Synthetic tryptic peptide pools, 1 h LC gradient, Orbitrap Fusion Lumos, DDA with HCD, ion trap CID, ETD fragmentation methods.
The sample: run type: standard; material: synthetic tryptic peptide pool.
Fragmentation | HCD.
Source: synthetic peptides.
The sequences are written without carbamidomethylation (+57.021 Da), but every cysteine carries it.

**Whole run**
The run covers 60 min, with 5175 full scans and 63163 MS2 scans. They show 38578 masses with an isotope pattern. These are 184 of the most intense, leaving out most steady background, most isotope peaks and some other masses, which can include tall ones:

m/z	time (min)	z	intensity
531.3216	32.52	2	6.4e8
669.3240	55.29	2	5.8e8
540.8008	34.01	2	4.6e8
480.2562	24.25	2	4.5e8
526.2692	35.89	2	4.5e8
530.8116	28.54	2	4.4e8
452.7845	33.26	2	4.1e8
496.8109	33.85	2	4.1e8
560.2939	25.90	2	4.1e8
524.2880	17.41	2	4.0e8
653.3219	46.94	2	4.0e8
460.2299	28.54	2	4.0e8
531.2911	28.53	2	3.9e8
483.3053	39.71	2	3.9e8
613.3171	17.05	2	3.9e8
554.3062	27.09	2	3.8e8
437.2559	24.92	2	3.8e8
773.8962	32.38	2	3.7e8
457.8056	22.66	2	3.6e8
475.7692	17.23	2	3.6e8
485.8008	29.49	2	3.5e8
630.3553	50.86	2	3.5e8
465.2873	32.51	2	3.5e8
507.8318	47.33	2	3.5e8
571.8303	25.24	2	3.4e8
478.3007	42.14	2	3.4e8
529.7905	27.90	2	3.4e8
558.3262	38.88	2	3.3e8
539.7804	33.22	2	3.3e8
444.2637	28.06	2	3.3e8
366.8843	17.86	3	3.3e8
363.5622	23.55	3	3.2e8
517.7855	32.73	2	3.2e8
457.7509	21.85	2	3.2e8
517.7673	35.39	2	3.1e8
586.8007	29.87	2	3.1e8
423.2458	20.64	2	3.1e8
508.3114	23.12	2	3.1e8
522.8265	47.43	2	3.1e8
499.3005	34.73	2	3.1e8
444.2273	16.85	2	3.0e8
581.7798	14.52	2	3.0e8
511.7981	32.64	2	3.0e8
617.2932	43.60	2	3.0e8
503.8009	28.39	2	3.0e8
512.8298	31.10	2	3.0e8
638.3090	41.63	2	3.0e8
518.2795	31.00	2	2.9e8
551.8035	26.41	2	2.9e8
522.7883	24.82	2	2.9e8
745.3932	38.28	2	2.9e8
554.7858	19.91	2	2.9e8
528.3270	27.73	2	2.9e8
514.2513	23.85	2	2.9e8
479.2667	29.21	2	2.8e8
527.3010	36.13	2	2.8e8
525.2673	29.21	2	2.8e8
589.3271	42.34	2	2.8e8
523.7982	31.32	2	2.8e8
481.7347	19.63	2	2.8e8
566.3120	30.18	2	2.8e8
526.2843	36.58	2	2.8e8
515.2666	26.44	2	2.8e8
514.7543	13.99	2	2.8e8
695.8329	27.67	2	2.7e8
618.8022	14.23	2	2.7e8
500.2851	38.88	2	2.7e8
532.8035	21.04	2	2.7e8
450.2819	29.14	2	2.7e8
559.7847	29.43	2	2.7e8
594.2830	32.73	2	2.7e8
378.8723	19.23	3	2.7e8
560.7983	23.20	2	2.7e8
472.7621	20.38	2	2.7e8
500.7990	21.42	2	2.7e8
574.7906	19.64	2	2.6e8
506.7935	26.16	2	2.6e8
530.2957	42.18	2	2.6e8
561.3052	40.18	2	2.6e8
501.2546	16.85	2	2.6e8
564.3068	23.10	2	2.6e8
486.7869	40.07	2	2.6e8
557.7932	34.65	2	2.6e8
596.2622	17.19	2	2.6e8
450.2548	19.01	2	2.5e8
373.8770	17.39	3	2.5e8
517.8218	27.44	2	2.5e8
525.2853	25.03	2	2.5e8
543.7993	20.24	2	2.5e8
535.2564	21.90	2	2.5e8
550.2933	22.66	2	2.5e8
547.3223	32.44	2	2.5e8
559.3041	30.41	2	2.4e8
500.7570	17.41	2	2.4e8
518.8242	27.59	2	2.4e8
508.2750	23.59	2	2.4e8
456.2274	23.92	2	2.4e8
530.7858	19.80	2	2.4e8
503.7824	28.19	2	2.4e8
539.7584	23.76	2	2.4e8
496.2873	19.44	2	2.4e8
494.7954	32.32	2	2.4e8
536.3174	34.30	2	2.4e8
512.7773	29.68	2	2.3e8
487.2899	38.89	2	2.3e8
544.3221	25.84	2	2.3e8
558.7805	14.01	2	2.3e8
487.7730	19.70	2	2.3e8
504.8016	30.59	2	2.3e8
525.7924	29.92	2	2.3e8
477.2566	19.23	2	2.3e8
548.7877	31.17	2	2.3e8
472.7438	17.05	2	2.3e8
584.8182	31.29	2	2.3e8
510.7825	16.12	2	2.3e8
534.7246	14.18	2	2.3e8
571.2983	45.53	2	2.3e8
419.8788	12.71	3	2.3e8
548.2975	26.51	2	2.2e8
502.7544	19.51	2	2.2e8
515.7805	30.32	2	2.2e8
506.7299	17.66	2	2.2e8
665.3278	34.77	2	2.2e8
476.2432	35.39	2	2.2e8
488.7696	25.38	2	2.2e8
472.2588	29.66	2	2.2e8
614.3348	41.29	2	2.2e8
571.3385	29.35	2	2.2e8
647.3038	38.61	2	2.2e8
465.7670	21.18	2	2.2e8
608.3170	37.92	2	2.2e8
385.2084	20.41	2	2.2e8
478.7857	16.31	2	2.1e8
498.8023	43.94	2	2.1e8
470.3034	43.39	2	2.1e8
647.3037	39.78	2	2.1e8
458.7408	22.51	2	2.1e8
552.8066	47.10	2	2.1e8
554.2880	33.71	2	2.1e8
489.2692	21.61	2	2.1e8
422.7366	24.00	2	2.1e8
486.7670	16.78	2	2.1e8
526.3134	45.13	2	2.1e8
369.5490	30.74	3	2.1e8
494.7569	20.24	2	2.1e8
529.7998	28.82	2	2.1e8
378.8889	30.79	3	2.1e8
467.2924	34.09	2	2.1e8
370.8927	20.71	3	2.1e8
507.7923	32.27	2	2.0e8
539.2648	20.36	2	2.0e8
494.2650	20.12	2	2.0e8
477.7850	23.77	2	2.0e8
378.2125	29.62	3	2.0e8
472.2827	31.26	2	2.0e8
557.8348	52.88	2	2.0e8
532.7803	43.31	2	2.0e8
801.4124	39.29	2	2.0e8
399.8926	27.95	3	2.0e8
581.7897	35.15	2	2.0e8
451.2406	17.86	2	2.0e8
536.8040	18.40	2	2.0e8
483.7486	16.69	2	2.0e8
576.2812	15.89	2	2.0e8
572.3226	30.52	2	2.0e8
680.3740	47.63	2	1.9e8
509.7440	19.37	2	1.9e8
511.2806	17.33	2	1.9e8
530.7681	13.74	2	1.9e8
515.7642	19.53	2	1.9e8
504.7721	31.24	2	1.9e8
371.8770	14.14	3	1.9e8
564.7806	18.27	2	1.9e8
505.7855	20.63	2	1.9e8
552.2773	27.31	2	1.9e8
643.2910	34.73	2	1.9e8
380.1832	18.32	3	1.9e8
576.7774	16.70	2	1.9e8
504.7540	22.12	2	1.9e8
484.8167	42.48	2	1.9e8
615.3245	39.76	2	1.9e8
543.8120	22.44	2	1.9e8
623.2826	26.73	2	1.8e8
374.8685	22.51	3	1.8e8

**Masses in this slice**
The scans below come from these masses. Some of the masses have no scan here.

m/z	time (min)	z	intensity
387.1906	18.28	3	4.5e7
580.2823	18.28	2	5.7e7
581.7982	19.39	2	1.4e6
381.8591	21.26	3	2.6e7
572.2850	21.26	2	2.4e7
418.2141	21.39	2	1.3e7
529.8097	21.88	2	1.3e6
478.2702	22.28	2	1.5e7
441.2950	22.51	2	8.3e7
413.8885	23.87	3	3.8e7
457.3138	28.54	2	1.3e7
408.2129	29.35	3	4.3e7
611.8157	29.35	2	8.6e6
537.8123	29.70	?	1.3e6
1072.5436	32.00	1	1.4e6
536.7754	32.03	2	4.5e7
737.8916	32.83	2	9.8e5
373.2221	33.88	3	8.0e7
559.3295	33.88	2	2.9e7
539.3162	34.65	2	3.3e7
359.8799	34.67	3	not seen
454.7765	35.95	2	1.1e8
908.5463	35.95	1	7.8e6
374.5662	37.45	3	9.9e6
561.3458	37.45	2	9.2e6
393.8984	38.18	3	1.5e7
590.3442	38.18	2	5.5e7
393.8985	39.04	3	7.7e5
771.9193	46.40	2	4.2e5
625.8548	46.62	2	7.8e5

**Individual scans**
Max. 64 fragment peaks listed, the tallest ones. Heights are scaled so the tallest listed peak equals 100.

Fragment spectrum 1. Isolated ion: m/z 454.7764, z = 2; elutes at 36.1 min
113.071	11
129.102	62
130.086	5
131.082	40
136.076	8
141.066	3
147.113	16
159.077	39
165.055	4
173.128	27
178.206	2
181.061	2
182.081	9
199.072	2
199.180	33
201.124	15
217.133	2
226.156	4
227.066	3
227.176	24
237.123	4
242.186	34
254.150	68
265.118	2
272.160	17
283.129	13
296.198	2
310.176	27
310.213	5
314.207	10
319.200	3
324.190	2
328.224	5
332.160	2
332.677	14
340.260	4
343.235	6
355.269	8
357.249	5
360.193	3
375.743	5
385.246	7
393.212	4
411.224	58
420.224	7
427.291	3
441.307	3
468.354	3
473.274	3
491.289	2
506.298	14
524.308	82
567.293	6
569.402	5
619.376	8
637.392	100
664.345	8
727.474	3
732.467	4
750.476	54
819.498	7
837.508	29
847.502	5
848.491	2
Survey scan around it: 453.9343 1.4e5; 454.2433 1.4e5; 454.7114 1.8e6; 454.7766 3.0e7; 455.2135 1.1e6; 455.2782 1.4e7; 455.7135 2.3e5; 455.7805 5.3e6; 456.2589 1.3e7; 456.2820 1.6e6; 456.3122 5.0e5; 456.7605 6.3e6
Labelled peaks: 182.08 y1 +Y, 283.13 y2 +T, 411.22 y3 +K, 524.31 y4 +L, 637.39 y5 +L, 319.20 y5 2+, 750.48 y6 +L, 375.74 y6 2+, 837.51 y7 +S, 159.08 b2 +AS, 272.16 b3 +L, 385.25 b4 +L, 727.47 b7 +LKT, 265.12 y2-H2O, 393.21 y3-H2O, 506.30 y4-H2O, 619.38 y5-H2O, 732.47 y6-H2O, 819.50 y7-H2O, 141.07 b2-H2O, 254.15 b3-H2O, 131.08 a2, 357.25 a4, 173.13 internal SL-CO, 199.18 internal LL-CO, 201.12 internal SL, 227.18 internal LL, 242.19 internal LK, 296.20 internal SLL-H2O, 314.21 internal SLL, 340.26 internal LLL, 343.24 internal LKT, 355.27 internal LLK, 427.29 internal SLLL, 468.35 internal LLLK, 136.08 Imm-Y
Possible identities:
1. ASLLLKTY | 0.99

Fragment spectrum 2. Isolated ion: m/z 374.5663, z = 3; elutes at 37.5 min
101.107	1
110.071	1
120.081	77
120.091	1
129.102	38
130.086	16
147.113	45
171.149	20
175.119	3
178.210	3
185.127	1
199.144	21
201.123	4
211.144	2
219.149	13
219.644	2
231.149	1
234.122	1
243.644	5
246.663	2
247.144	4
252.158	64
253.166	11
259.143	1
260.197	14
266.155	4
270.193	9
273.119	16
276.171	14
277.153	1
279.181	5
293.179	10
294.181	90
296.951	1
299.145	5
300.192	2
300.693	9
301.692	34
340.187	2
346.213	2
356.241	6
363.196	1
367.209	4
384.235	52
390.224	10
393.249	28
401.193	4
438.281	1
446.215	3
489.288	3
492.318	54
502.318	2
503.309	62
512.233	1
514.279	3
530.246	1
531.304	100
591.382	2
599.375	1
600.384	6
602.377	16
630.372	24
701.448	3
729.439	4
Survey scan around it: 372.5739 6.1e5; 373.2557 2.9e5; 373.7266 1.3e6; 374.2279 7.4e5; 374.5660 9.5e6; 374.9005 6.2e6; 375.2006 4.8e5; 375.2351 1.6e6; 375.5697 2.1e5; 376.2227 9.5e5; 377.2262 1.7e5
Labelled peaks: 147.11 y1 +K, 294.18 y2 +F, 393.25 y3 +V, 492.32 y4 +V, 246.66 y4 2+, 591.38 y5 +V, 270.19 b2 +IR, 384.24 b3 +N, 531.30 b4 +F, 266.16 b4 2+, 630.37 b5 +V, 729.44 b6 +V, 129.10 y1-H2O, 130.09 y1-NH3, 276.17 y2-H2O, 277.15 y2-NH3, 253.17 b2-NH3, 367.21 b3-NH3, 514.28 b4-NH3, 356.24 a3, 503.31 a4, 602.38 a5, 701.45 a6, 171.15 internal VV-CO, 199.14 internal VV, 219.15 internal FV-CO, 247.14 internal FV, 346.21 internal FVV, 101.11 Imm-K, 120.08 Imm-F
Possible identities:
1. IRNFVVVFK | 0.99

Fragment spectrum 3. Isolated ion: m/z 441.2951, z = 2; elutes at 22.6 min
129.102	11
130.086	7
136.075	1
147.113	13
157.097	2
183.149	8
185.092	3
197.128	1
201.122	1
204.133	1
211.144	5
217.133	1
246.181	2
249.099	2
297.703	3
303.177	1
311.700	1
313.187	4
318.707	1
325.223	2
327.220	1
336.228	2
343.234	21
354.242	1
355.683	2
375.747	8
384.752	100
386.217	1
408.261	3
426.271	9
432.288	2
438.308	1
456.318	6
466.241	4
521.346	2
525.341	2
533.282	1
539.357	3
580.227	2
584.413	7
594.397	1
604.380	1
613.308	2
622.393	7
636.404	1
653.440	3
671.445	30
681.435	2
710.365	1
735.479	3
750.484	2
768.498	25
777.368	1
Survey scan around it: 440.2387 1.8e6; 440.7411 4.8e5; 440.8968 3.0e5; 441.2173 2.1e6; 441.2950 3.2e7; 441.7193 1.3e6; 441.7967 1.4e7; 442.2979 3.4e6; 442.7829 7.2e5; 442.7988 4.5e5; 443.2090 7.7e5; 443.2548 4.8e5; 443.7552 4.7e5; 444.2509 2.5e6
Labelled peaks: 147.11 y1 +K, 246.18 y2 +V, 343.23 y3 +P, 456.32 y4 +L, 584.41 y5 +K, 671.45 y6 +S, 336.23 y6 2+, 768.50 y7 +P, 384.75 y7 2+, 211.14 b2 +LP, 426.27 b4 +SK, 539.36 b5 +L, 636.40 b6 +P, 318.71 b6 2+, 735.48 b7 +V, 129.10 y1-H2O, 130.09 y1-NH3, 325.22 y3-H2O, 438.31 y4-H2O, 653.44 y6-H2O, 327.22 y6-H2O 2+, 750.48 y7-H2O, 375.75 y7-H2O 2+, 408.26 b4-H2O, 521.35 b5-H2O, 183.15 a2, 432.29 precursor-H2O 2+, 157.10 internal PS-CO, 185.09 internal PS, 197.13 internal PV, 313.19 internal PSK, 622.39 internal PSKLPV
Possible identities:
1. LPSKLPVK | 0.99

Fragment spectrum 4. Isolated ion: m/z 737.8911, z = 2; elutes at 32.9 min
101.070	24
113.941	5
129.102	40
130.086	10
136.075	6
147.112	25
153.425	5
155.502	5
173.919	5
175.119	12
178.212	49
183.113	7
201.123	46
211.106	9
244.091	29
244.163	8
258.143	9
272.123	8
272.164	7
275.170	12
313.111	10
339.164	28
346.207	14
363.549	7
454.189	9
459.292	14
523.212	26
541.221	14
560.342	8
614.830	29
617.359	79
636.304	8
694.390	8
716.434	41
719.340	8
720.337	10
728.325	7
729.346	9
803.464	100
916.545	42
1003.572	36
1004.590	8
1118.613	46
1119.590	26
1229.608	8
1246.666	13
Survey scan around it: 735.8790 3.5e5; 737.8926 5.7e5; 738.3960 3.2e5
Labelled peaks: 147.11 y1 +K, 275.17 y2 +Q, 346.21 y3 +A, 459.29 y4 +L, 560.34 y5 +T, 617.36 y6 +G, 716.43 y7 +V, 803.46 y8 +S, 916.55 y9 +L, 1003.57 y10 +S, 1118.61 y11 +D, 1246.67 y12 +Q, 129.10 y1-H2O, 130.09 y1-NH3, 258.14 y2-NH3, 614.83 y12-H2O 2+, 211.11 b2-H2O, 339.16 b3-H2O, 454.19 b4-H2O, 541.22 b5-H2O, 201.12 a2, 244.09 internal QD, 272.16 internal GTL, 101.07 Imm-Q, 1004.59 y10 isotope
Possible identities:
1. EVQDSLSVGTLAQK | 0.99

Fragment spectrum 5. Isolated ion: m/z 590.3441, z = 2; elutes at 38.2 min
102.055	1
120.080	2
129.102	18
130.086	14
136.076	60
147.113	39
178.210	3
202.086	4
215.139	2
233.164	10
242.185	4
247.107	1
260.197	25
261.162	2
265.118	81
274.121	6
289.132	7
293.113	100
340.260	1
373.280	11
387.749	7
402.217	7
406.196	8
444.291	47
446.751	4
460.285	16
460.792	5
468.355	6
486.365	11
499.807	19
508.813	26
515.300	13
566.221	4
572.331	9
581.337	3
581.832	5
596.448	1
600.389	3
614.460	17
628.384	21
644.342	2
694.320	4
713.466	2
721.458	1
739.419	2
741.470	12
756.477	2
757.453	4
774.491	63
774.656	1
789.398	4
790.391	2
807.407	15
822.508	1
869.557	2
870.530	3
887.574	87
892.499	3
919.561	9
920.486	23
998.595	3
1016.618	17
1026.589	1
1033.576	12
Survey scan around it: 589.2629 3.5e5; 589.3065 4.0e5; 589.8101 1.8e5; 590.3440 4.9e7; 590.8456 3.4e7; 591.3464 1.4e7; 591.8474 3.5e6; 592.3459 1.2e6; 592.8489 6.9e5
Labelled peaks: 147.11 y1 +K, 260.20 y2 +L, 373.28 y3 +L, 486.37 y4 +L, 614.46 y5 +K, 774.49 y6 +C, 387.75 y6 2+, 887.57 y7 +I, 444.29 y7 2+, 1016.62 y8 +E, 508.81 y8 2+, 293.11 b2 +YE, 406.20 b3 +I, 694.32 b5 +CK, 807.41 b6 +L, 920.49 b7 +L, 1033.58 b8 +L, 129.10 y1-H2O, 130.09 y1-NH3, 242.19 y2-H2O, 468.36 y4-H2O, 499.81 y8-H2O 2+, 789.40 b6-H2O, 265.12 a2, 892.50 a7, 581.34 precursor-H2O 2+, 581.83 precursor-NH3 2+, 274.12 internal IC, 289.13 internal CK, 340.26 internal LLL, 402.22 internal ICK, 515.30 internal ICKL, 102.06 Imm-E, 136.08 Imm-Y, 790.39 b6-H2O isotope
Possible identities:
1. YEICKLLLK | 0.99

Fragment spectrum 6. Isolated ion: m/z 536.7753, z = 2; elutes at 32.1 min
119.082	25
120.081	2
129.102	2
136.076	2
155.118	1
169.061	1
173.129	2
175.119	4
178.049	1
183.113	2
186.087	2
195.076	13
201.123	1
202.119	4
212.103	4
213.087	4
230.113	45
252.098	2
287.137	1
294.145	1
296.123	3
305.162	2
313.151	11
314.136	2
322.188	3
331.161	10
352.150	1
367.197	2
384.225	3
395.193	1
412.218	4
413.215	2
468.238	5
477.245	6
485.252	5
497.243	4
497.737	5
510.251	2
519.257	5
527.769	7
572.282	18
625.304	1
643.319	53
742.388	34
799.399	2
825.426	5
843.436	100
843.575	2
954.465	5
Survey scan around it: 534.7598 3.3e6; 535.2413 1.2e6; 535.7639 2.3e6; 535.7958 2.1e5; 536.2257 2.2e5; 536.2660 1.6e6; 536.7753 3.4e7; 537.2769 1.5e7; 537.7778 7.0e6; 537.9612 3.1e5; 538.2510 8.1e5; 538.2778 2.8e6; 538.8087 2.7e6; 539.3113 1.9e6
Labelled peaks: 175.12 y1 +R, 322.19 y2 +F, 485.25 y3 +Y, 572.28 y4 +S, 643.32 y5 +A, 742.39 y6 +V, 843.44 y7 +T, 230.11 b2 +TQ, 331.16 b3 +T, 305.16 y2-NH3, 625.30 y5-H2O, 825.43 y7-H2O, 954.47 y8-NH3, 477.25 y8-H2O 2+, 212.10 b2-H2O, 213.09 b2-NH3, 313.15 b3-H2O, 314.14 b3-NH3, 412.22 b4-H2O, 202.12 a2, 527.77 precursor-H2O 2+, 173.13 internal TV-CO, 183.11 internal TV-H2O, 201.12 internal TV, 120.08 Imm-F, 136.08 Imm-Y, 413.22 b4-H2O isotope
Possible identities:
1. TQTVASYFR | 0.99

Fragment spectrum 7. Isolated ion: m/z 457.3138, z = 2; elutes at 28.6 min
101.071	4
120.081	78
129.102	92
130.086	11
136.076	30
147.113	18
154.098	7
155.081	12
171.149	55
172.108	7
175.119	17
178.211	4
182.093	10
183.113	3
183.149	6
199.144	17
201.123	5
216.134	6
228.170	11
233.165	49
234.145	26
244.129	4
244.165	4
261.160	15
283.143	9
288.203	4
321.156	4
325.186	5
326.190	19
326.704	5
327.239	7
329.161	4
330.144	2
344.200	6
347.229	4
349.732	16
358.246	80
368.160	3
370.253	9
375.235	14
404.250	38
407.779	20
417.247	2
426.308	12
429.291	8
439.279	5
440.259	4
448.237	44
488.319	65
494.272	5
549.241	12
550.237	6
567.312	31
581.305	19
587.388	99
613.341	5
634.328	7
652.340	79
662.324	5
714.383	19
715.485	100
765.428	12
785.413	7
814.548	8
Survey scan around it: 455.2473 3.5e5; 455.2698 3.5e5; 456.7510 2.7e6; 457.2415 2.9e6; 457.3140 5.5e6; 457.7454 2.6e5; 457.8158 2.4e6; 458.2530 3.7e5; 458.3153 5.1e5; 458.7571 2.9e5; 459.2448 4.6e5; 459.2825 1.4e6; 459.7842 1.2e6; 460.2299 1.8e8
Labelled peaks: 175.12 y1 +R, 288.20 y2 +L, 375.24 y3 +S, 488.32 y4 +L, 587.39 y5 +V, 715.49 y6 +K, 358.25 y6 2+, 814.55 y7 +V, 407.78 y7 2+, 199.14 b2 +VV, 327.24 b3 +K, 426.31 b4 +V, 370.25 b7 2+ +LSL, 349.73 y6-NH3 2+, 171.15 a2, 183.11 internal LS-H2O, 201.12 internal LS, 228.17 internal VK
Possible identities:
1. VVKVLSLR | 0.99

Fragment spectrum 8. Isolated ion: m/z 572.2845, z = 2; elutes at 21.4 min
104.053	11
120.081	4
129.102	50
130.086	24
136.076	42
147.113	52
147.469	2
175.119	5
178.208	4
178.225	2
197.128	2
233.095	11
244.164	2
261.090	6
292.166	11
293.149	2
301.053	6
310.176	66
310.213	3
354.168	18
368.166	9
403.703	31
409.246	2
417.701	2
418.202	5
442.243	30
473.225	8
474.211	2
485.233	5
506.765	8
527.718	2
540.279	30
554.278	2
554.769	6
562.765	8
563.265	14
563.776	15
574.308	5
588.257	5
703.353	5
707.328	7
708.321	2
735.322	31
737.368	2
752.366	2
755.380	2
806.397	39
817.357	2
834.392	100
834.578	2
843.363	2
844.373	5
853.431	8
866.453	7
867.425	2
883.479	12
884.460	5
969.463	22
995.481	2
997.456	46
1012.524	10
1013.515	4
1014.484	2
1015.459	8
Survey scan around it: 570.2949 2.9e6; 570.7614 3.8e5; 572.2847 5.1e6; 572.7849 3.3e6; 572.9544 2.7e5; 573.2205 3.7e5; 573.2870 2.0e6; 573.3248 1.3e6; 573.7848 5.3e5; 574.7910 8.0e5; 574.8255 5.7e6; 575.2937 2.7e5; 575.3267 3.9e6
Labelled peaks: 147.11 y1 +K, 310.18 y2 +Y, 409.25 y3 +V, 883.48 y7, 442.24 y7 2+, 1012.52 y8 +E, 506.77 y8 2+, 261.09 b2 +ME, 474.21 b4 +GR, 588.26 b5 +N, 735.32 b6 +F, 368.17 b6 2+, 834.39 b7 +V, 417.70 b7 2+, 997.46 b8 +Y, 129.10 y1-H2O, 130.09 y1-NH3, 292.17 y2-H2O, 293.15 y2-NH3, 866.45 y7-NH3, 233.10 a2, 707.33 a6, 806.40 a7, 969.46 a8, 563.78 precursor-NH3 2+, 104.05 Imm-M, 120.08 Imm-F, 136.08 Imm-Y, 708.32 a6 isotope, 1013.52 y8 isotope
Possible identities:
1. MEGRNFVYK | 0.99

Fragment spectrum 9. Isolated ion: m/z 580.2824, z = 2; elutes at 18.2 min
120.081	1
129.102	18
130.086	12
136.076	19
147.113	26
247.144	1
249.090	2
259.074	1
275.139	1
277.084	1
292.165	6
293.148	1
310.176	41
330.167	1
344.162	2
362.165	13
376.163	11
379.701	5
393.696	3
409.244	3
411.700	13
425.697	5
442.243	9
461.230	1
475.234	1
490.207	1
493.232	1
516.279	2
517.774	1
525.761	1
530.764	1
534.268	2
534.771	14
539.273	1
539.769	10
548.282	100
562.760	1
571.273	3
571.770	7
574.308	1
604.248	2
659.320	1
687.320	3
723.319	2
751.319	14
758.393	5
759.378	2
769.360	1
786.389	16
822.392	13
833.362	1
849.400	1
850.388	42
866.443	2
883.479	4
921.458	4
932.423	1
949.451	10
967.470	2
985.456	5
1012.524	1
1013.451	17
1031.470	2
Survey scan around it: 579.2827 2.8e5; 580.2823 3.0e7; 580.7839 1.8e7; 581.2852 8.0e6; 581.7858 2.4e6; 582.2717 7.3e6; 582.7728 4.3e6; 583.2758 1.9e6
Relative to scan 8, the neutral mass is about 16.00 Da heavier. Shared peaks include that scan's y1, y2, y3, y7, y7 2+ and y8. Shifted by that mass, divided by the ion's charge: scan 8's b2 to 277.08, b4 to 490.21, b5 to 604.25, b6 to 751.32, b6 2+ to 376.16.
Labelled peaks: 147.11 y1 +K, 310.18 y2 +Y, 409.24 y3 +V, 883.48 y7, 442.24 y7 2+, 1012.52 y8 +E, 277.08 b2 +M[Oxidation]E, 490.21 b4 +GR, 604.25 b5 +N, 751.32 b6 +F, 376.16 b6 2+, 850.39 b7 +V, 425.70 b7 2+, 1013.45 b8 +Y, 129.10 y1-H2O, 130.09 y1-NH3, 292.17 y2-H2O, 293.15 y2-NH3, 259.07 b2-H2O, 687.32 b6-CH4SO, 786.39 b7-CH4SO, 833.36 b7-NH3, 949.45 b8-CH4SO, 249.09 a2, 723.32 a6, 822.39 a7, 985.46 a8, 548.28 precursor-CH4SO 2+, 571.27 precursor-H2O 2+, 571.77 precursor-NH3 2+, 247.14 internal FV, 475.23 internal GRNF, 120.08 Imm-F, 136.08 Imm-Y
Possible identities:
1. M[Oxidation]EGRNFVYK | 0.99

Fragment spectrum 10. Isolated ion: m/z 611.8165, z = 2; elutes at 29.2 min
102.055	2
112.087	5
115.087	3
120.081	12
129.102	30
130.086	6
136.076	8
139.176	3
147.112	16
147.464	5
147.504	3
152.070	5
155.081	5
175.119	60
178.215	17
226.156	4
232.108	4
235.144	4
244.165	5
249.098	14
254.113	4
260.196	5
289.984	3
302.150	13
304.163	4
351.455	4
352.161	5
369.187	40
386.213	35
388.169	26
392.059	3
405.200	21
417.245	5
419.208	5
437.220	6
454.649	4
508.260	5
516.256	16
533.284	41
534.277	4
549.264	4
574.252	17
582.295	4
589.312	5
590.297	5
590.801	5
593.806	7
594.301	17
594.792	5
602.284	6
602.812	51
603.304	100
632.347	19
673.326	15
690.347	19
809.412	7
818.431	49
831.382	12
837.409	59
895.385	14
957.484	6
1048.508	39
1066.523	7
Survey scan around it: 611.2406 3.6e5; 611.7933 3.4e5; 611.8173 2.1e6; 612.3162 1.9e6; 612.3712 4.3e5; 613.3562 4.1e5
Labelled peaks: 175.12 y1 +R, 386.21 y3 +PN, 533.28 y4 +F, 632.35 y5 +V, 818.43 y6 +W, 249.10 b2 +[Gln->pyro-Glu]-QH, 405.20 b3 +R, 690.35 b5 +WV, 837.41 b6 +F, 419.21 b6 2+, 1048.51 b8 +PN, 369.19 y3-NH3, 516.26 y4-NH3, 388.17 b3-NH3, 574.25 b4-NH3, 673.33 b5-NH3, 809.41 a6, 602.81 precursor-H2O 2+, 603.30 precursor-NH3 2+, 112.09 Imm-R-NH3, 120.08 Imm-F
Possible identities:
1. [Gln->pyro-Glu]-QHRWVFPNR | 0.99

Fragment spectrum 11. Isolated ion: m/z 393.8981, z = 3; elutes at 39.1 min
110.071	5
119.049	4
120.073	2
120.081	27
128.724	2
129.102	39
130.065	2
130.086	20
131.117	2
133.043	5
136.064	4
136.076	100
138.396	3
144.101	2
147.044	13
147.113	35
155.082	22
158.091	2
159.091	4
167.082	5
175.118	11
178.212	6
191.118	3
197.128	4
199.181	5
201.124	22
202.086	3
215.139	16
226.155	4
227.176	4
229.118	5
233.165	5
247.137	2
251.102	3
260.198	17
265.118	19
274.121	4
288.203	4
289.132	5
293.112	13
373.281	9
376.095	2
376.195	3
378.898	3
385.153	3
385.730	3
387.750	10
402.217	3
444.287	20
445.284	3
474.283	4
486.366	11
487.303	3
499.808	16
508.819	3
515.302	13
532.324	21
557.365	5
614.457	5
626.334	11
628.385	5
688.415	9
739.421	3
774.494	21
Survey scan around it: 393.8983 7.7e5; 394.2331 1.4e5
Same neutral mass as scan 5, at another charge. Shared peaks include that scan's y2, y3, y4, y5, y6, y6 2+, y7 2+ and y8 2+.
Labelled peaks: 147.11 y1 +K, 260.20 y2 +L, 373.28 y3 +L, 486.37 y4 +L, 614.46 y5 +K, 774.49 y6 +C, 387.75 y6 2+, 444.29 y7 2+ +I, 508.82 y8 2+ +E, 293.11 b2 +YE, 129.10 y1-H2O, 130.09 y1-NH3, 499.81 y8-H2O 2+, 265.12 a2, 199.18 internal LL-CO, 227.18 internal LL, 274.12 internal IC, 289.13 internal CK, 402.22 internal ICK, 515.30 internal ICKL, 133.04 Imm-C(cam), 136.08 Imm-Y
Possible identities:
1. YEICKLLLK | 0.99

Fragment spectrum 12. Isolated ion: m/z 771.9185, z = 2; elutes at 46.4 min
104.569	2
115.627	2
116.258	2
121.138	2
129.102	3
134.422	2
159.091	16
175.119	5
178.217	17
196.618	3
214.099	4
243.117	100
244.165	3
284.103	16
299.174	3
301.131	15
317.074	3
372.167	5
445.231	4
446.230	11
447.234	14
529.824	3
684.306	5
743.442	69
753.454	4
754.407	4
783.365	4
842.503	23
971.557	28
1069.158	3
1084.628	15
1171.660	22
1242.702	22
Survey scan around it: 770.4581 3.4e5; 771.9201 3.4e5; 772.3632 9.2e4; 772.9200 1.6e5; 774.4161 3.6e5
Labelled peaks: 175.12 y1 +R, 743.44 y7, 842.50 y8 +V, 971.56 y9 +E, 1084.63 y10 +L, 1171.66 y11 +S, 1242.70 y12 +A, 301.13 b2 +WN, 372.17 b3 +A, 445.23 y4-NH3, 284.10 b2-NH3, 684.31 b6-NH3, 783.37 b7-NH3, 159.09 Imm-W
Possible identities:
1. WNASLEVPLASSIR | 0.99

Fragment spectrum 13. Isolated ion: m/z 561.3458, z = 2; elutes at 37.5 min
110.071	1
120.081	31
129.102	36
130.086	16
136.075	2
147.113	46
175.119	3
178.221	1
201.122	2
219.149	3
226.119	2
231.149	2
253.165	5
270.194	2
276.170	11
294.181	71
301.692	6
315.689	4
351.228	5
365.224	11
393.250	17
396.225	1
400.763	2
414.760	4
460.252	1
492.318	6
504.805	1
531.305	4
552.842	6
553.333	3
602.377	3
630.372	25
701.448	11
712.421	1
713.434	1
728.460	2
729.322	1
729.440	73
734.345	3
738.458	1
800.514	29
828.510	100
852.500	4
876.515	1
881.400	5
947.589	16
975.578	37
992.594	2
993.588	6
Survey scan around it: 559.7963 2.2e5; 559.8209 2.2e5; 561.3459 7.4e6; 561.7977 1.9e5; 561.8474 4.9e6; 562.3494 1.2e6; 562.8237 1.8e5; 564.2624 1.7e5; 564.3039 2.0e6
The same neutral mass as scan 2, at another charge and at about the same time. Recurring here: that scan's b2, b4, b5, b6, y1, y2, y3 and y4.
Labelled peaks: 147.11 y1 +K, 294.18 y2 +F, 393.25 y3 +V, 492.32 y4 +V, 738.46 y6 +FV, 852.50 y7 +N, 504.81 y8 2+ +R, 270.19 b2 +IR, 531.31 b4 +NF, 630.37 b5 +V, 315.69 b5 2+, 729.44 b6 +V, 365.22 b6 2+, 828.51 b7 +V, 414.76 b7 2+, 975.58 b8 +F, 129.10 y1-H2O, 130.09 y1-NH3, 276.17 y2-H2O, 253.17 b2-NH3, 712.42 b6-NH3, 602.38 a5, 701.45 a6, 800.51 a7, 947.59 a8, 460.25 internal NFVV, 120.08 Imm-F
Possible identities:
1. IRNFVVVFK | 0.99

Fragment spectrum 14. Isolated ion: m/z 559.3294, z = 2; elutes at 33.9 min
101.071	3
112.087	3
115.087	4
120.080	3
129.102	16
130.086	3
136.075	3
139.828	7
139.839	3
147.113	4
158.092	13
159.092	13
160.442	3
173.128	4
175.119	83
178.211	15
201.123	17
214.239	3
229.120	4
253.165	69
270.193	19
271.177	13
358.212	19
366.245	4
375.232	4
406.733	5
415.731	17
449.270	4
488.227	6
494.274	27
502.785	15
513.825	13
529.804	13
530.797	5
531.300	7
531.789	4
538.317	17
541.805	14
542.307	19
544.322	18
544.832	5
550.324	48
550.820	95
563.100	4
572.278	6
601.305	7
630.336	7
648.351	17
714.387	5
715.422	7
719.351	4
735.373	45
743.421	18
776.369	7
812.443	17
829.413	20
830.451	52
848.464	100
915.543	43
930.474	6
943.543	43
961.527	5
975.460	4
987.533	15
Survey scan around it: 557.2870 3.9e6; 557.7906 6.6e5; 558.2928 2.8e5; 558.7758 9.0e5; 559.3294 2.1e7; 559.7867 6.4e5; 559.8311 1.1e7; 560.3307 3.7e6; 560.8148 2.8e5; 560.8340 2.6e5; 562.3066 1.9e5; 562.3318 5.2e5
Labelled peaks: 175.12 y1 +R, 375.23 y3 +SI, 648.35 y5 +CL, 735.37 y6 +S, 848.46 y7 +L, 502.79 y8 2+ +R, 270.19 b2 +LR, 630.34 b5 +LSC, 743.42 b6 +L, 830.45 b7 +S, 415.73 b7 2+, 943.54 b8 +I, 158.09 y1-NH3, 271.18 y2-NH3, 358.21 y3-NH3, 987.53 y8-NH3, 494.27 y8-NH3 2+, 253.17 b2-NH3, 366.25 b3-NH3, 812.44 b7-H2O, 406.73 b7-H2O 2+, 715.42 a6, 915.54 a8, 550.32 precursor-H2O 2+, 550.82 precursor-NH3 2+, 173.13 internal LS-CO, 201.12 internal LS, 112.09 Imm-R-NH3
Possible identities:
1. LRLSCLSIR | 0.99

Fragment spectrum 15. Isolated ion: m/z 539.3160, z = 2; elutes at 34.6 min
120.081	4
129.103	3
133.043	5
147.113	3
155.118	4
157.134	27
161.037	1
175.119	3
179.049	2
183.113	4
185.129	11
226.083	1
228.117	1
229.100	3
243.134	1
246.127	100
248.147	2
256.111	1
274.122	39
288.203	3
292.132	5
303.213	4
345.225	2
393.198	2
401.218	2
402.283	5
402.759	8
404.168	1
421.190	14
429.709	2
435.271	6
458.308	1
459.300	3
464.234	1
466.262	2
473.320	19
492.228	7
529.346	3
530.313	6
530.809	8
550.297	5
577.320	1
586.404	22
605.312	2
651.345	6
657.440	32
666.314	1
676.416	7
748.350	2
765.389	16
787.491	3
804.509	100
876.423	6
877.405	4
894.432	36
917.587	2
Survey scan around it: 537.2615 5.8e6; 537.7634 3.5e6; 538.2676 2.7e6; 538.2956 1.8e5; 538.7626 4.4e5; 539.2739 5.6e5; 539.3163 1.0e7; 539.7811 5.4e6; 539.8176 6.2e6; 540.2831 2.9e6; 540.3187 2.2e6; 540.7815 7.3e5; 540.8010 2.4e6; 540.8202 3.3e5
Labelled peaks: 147.11 y1 +K, 303.21 y2 +R, 402.28 y3 +V, 473.32 y4 +A, 586.40 y5 +L, 657.44 y6 +A, 804.51 y7 +F, 402.76 y7 2+, 917.59 y8 +I, 459.30 y8 2+, 274.12 b2 +CI, 421.19 b3 +F, 492.23 b4 +A, 605.31 b5 +L, 466.26 b8 2+ +AVR, 129.10 y1-H2O, 256.11 b2-H2O, 133.04 a1, 246.13 a2, 393.20 a3, 464.23 a4, 577.32 a5, 530.31 precursor-H2O 2+, 157.13 internal AL-CO, 185.13 internal AL, 120.08 Imm-F
Possible identities:
1. CIFALAVRK | 0.99

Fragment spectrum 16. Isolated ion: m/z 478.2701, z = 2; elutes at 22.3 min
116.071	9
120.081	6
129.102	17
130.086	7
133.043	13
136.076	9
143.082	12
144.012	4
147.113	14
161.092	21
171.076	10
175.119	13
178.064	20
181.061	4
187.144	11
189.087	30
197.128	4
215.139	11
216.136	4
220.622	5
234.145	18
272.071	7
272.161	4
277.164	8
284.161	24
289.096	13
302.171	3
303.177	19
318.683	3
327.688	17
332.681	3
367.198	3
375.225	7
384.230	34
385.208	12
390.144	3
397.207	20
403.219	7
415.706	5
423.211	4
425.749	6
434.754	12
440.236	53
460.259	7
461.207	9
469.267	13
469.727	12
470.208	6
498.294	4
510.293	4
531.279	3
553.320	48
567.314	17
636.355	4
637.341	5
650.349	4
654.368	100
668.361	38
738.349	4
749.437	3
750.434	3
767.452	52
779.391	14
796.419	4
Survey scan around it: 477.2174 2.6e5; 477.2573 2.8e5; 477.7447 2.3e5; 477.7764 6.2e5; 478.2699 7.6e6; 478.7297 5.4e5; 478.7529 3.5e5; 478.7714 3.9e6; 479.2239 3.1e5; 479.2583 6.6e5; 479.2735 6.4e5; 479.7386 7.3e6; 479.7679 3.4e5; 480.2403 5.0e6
Labelled peaks: 175.12 y1 +R, 303.18 y2 +Q, 440.24 y3 +H, 553.32 y4 +L, 277.16 y4 2+, 654.37 y5 +T, 327.69 y5 2+, 767.45 y6 +L, 384.23 y6 2+, 434.75 y7 2+ +T, 189.09 b2 +ST, 302.17 b3 +L, 403.22 b4 +T, 423.21 y3-NH3, 636.36 y5-H2O, 637.34 y5-NH3, 318.68 y5-H2O 2+, 749.44 y6-H2O, 375.23 y6-H2O 2+, 425.75 y7-H2O 2+, 171.08 b2-H2O, 284.16 b3-H2O, 385.21 b4-H2O, 498.29 b5-H2O, 161.09 a2, 469.27 precursor-H2O 2+, 187.14 internal TL-CO, 197.13 internal TL-H2O, 215.14 internal TL
Possible identities:
1. STLTLHQR | 0.90
2. STLTIHQR | 0.10
Leucine and isoleucine cannot be told apart here.

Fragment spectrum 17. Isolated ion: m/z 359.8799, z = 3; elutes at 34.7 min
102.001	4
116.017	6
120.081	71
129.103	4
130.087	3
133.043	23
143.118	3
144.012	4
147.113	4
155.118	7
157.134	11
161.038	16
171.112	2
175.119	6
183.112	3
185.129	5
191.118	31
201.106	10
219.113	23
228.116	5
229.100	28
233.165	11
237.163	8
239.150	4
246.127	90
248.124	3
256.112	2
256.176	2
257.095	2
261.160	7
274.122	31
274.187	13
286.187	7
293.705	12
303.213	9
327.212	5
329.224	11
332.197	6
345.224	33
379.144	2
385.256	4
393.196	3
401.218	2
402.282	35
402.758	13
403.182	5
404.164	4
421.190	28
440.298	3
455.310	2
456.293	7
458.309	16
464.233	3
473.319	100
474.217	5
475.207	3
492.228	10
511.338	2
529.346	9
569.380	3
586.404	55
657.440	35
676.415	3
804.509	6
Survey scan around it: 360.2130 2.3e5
The same neutral mass as scan 15, at another charge and at about the same time. Recurring here: that scan's y1, y2, y3, y4, y5, y6, y7 and y7 2+.
Labelled peaks: 147.11 y1 +K, 303.21 y2 +R, 402.28 y3 +V, 473.32 y4 +A, 237.16 y4 2+, 586.40 y5 +L, 293.71 y5 2+, 657.44 y6 +A, 329.22 y6 2+, 804.51 y7 +F, 402.76 y7 2+, 274.12 b2 +CI, 421.19 b3 +F, 492.23 b4 +A, 129.10 y1-H2O, 130.09 y1-NH3, 286.19 y2-NH3, 385.26 y3-NH3, 455.31 y4-H2O, 456.29 y4-NH3, 569.38 y5-NH3, 256.11 b2-H2O, 403.18 b3-H2O, 474.22 b4-H2O, 133.04 a1, 246.13 a2, 393.20 a3, 464.23 a4, 143.12 internal AV-CO, 157.13 internal AL-CO, 171.11 internal AV, 185.13 internal AL, 191.12 internal FA-CO, 219.11 internal FA, 233.17 internal IF-CO, 256.18 internal VR, 261.16 internal IF, 327.21 internal AVR, 332.20 internal IFA, 440.30 internal LAVR, 120.08 Imm-F
Possible identities:
1. CIFALAVRK | 0.99

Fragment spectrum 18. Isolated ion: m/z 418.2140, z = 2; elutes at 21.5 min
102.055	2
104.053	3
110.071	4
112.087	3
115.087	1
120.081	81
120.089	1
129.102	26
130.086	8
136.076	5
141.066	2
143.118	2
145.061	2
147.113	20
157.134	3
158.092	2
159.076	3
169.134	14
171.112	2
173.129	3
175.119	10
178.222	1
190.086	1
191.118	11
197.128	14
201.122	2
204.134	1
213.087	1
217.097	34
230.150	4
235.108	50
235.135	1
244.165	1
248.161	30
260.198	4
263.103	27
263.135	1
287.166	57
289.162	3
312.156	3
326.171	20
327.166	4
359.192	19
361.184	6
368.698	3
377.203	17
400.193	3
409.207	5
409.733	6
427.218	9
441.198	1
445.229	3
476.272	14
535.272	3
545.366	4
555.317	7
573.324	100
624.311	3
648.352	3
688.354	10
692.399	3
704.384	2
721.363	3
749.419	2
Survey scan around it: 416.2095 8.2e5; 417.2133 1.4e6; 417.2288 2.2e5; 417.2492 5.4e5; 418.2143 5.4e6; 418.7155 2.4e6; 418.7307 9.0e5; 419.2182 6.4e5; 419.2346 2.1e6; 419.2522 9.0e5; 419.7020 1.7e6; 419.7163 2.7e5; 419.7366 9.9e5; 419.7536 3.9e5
Labelled peaks: 147.11 y1 +K, 248.16 y2 +T, 377.20 y3 +E, 476.27 y4 +V, 573.32 y5 +P, 287.17 y5 2+, 688.35 y6 +D, 263.10 b2 +FD, 129.10 y1-H2O, 130.09 y1-NH3, 230.15 y2-H2O, 359.19 y3-H2O, 555.32 y5-H2O, 235.11 a2, 409.21 precursor-H2O 2+, 169.13 internal PV-CO, 197.13 internal PV, 213.09 internal DP, 312.16 internal DPV, 326.17 internal PVE, 427.22 internal PVET, 441.20 internal DPVE, 102.06 Imm-E, 120.08 Imm-F
Possible identities:
1. FDPVETK | 0.95

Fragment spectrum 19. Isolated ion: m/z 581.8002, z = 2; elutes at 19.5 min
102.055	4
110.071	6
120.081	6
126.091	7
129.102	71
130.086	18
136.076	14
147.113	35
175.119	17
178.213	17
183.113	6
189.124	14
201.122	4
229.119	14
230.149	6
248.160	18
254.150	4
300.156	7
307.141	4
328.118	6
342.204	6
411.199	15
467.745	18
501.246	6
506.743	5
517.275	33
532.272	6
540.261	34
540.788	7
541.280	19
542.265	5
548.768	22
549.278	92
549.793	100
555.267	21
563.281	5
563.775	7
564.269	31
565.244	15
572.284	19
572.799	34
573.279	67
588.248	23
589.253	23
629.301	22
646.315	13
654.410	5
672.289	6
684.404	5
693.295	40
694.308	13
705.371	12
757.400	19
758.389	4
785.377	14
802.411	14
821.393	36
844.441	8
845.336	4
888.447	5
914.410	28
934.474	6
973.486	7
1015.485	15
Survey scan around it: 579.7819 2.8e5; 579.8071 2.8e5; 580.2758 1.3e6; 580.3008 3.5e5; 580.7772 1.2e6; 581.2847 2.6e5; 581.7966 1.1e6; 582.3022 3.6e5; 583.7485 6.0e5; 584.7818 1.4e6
Labelled peaks: -
Possible identities: none found

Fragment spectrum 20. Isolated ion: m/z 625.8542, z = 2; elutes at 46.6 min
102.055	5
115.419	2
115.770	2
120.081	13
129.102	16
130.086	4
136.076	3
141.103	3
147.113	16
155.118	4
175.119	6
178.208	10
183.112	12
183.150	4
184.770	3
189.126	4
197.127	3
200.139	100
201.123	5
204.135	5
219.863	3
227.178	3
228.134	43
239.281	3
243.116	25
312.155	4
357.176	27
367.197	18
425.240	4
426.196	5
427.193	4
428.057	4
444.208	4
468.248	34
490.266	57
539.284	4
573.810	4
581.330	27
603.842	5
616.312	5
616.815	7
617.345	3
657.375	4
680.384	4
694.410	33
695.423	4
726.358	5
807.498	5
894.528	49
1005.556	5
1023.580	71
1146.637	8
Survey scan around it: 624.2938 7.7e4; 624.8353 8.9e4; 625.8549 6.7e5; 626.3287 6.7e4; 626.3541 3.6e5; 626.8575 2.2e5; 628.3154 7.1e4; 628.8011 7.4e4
Labelled peaks: 147.11 y1 +K, 204.14 y2 +G, 367.20 y3 +Y, 468.25 y4 +T, 581.33 y5 +I, 694.41 y6 +L, 807.50 y7 +I, 894.53 y8 +S, 1023.58 y9 +E, 228.13 b2 +NL, 357.18 b3 +E, 444.21 b4 +S, 129.10 y1-H2O, 130.09 y1-NH3, 1005.56 y9-H2O, 426.20 b4-H2O, 539.28 b5-H2O, 200.14 a2, 617.35 precursor-NH3 2+, 183.11 internal SI-H2O, 201.12 internal SI, 227.18 internal IL, 102.06 Imm-E, 136.08 Imm-Y, 695.42 y6 isotope
Possible identities:
1. NLESILITYGK | 0.99

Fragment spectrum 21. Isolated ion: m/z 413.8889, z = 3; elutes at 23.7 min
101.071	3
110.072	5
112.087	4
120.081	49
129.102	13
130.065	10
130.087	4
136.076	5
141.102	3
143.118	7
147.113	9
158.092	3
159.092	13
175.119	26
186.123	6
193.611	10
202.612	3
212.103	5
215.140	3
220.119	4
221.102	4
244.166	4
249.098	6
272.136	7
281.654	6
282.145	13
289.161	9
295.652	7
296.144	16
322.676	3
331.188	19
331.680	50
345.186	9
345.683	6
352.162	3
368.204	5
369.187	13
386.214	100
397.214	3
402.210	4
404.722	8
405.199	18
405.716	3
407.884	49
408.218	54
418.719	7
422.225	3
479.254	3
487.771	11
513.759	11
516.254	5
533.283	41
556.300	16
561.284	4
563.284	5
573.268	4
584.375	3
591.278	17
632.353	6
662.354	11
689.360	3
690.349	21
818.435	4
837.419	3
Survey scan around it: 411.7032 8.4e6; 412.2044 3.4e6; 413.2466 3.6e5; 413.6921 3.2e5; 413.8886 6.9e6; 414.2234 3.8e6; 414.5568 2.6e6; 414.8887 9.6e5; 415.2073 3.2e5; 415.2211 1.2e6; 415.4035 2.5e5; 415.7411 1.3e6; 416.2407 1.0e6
Compared with scan 10, this peptide measures about 17.03 Da heavier. The peaks in common include that scan's y1, y3, y4, y5 and y6. Moved by the same mass: scan 10's b3 to 422.23.
Labelled peaks: 175.12 y1 +R, 289.16 y2 +N, 386.21 y3 +P, 193.61 y3 2+, 533.28 y4 +F, 632.35 y5 +V, 818.44 y6 +W, 487.77 y7 2+ +R, 556.30 y8 2+ +H, 422.23 b3 +QHR, 158.09 y1-NH3, 272.14 y2-NH3, 368.20 y3-H2O, 369.19 y3-NH3, 516.25 y4-NH3, 479.25 y7-NH3 2+, 249.10 b2-NH3, 405.20 b3-NH3, 202.61 b3-H2O 2+, 591.28 b4-NH3, 295.65 b4-H2O 2+, 296.14 b4-NH3 2+, 689.36 b5-H2O, 690.35 b5-NH3, 345.19 b5-H2O 2+, 345.68 b5-NH3 2+, 837.42 b6-NH3, 418.72 b6-H2O 2+, 101.07 a1, 407.88 precursor-H2O 3+, 408.22 precursor-NH3 3+, 212.10 internal PN, 110.07 Imm-H, 112.09 Imm-R-NH3, 120.08 Imm-F, 159.09 Imm-W
Possible identities:
1. QHRWVFPNR | 0.99

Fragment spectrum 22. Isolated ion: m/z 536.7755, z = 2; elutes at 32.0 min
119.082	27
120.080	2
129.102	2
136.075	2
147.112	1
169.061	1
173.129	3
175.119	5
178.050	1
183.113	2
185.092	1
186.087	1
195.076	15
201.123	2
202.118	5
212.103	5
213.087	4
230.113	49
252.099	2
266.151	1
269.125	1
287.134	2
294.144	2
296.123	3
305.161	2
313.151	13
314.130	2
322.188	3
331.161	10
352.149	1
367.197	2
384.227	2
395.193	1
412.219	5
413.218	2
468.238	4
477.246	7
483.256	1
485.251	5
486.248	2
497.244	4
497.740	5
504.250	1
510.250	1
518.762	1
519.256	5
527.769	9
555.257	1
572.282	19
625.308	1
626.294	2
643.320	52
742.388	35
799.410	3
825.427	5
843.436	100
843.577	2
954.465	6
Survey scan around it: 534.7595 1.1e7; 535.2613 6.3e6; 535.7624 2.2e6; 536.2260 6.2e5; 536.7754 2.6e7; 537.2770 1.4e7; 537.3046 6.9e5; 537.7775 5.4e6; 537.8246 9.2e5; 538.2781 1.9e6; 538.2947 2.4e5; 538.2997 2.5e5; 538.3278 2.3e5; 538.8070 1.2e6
Same precursor as scan 6 and at about the same time. The peaks in common include that scan's b3, y1, y2, y3, y4, y5, y6 and y7.
Labelled peaks: 175.12 y1 +R, 322.19 y2 +F, 485.25 y3 +Y, 572.28 y4 +S, 643.32 y5 +A, 742.39 y6 +V, 843.44 y7 +T, 486.25 y8 2+ +Q, 230.11 b2 +TQ, 331.16 b3 +T, 305.16 y2-NH3, 555.26 y4-NH3, 625.31 y5-H2O, 626.29 y5-NH3, 825.43 y7-H2O, 954.47 y8-NH3, 477.25 y8-H2O 2+, 212.10 b2-H2O, 213.09 b2-NH3, 313.15 b3-H2O, 412.22 b4-H2O, 483.26 b5-H2O, 202.12 a2, 527.77 precursor-H2O 2+, 173.13 internal TV-CO, 183.11 internal TV-H2O, 201.12 internal TV, 120.08 Imm-F, 136.08 Imm-Y, 413.22 b4-H2O isotope
Possible identities:
1. TQTVASYFR | 0.99

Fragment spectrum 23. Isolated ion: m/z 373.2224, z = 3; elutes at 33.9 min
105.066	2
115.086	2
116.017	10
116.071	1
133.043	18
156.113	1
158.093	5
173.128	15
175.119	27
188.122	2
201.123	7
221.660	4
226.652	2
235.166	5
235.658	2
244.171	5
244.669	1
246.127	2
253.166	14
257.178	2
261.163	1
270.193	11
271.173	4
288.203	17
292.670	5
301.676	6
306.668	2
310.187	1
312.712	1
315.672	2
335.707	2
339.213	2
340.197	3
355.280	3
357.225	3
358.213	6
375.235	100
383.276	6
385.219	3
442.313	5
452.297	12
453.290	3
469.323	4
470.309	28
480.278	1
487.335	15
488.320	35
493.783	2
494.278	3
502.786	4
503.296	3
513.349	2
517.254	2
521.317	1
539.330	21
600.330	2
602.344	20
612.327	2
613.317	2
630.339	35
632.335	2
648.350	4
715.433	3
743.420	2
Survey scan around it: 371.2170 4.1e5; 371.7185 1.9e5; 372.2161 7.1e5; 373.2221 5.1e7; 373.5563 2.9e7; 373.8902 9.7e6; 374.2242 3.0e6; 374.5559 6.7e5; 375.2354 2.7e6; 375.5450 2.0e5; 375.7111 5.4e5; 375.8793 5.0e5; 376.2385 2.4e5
The same neutral mass as scan 14, in a different charge state and at about the same time. Recurring here: that scan's b2, b5, b6, y1, y3, y5 and y8 2+.
Labelled peaks: 175.12 y1 +R, 288.20 y2 +I, 375.24 y3 +S, 188.12 y3 2+, 488.32 y4 +L, 648.35 y5 +C, 502.79 y8 2+ +RLS, 270.19 b2 +LR, 383.28 b3 +L, 470.31 b4 +S, 235.66 b4 2+, 630.34 b5 +C, 315.67 b5 2+, 743.42 b6 +L, 158.09 y1-NH3, 357.23 y3-H2O, 493.78 y8-H2O 2+, 494.28 y8-NH3 2+, 253.17 b2-NH3, 452.30 b4-H2O, 226.65 b4-H2O 2+, 612.33 b5-H2O, 613.32 b5-NH3, 306.67 b5-H2O 2+, 355.28 a3, 442.31 a4, 602.34 a5, 715.43 a6, 173.13 internal LS-CO, 201.12 internal LS, 517.25 internal RLSC, 133.04 Imm-C(cam), 503.30 y8 2+ isotope
Possible identities:
1. LRLSCLSIR | 0.99

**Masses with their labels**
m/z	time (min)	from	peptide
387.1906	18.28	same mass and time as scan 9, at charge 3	M[Oxidation]EGRNFVYK
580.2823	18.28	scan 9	M[Oxidation]EGRNFVYK
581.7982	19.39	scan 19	unlabelled
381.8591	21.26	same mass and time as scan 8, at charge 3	MEGRNFVYK
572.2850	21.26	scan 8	MEGRNFVYK
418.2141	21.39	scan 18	FDPVETK
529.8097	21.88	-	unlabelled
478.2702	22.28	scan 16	STLTLHQR
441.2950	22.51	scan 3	LPSKLPVK
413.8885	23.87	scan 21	QHRWVFPNR
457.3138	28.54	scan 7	VVKVLSLR
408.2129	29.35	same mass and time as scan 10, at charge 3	[Gln->pyro-Glu]-QHRWVFPNR
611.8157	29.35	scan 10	[Gln->pyro-Glu]-QHRWVFPNR
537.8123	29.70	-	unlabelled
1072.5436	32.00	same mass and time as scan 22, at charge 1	TQTVASYFR
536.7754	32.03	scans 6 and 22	TQTVASYFR
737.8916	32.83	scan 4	EVQDSLSVGTLAQK
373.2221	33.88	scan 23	LRLSCLSIR
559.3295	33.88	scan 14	LRLSCLSIR
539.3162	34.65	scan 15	CIFALAVRK
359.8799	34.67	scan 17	CIFALAVRK
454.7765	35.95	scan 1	ASLLLKTY
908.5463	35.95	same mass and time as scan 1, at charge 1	ASLLLKTY
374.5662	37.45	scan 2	IRNFVVVFK
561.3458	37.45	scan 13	IRNFVVVFK
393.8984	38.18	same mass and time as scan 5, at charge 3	YEICKLLLK
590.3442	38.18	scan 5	YEICKLLLK
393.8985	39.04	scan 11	YEICKLLLK
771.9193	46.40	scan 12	WNASLEVPLASSIR
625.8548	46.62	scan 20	NLESILITYGK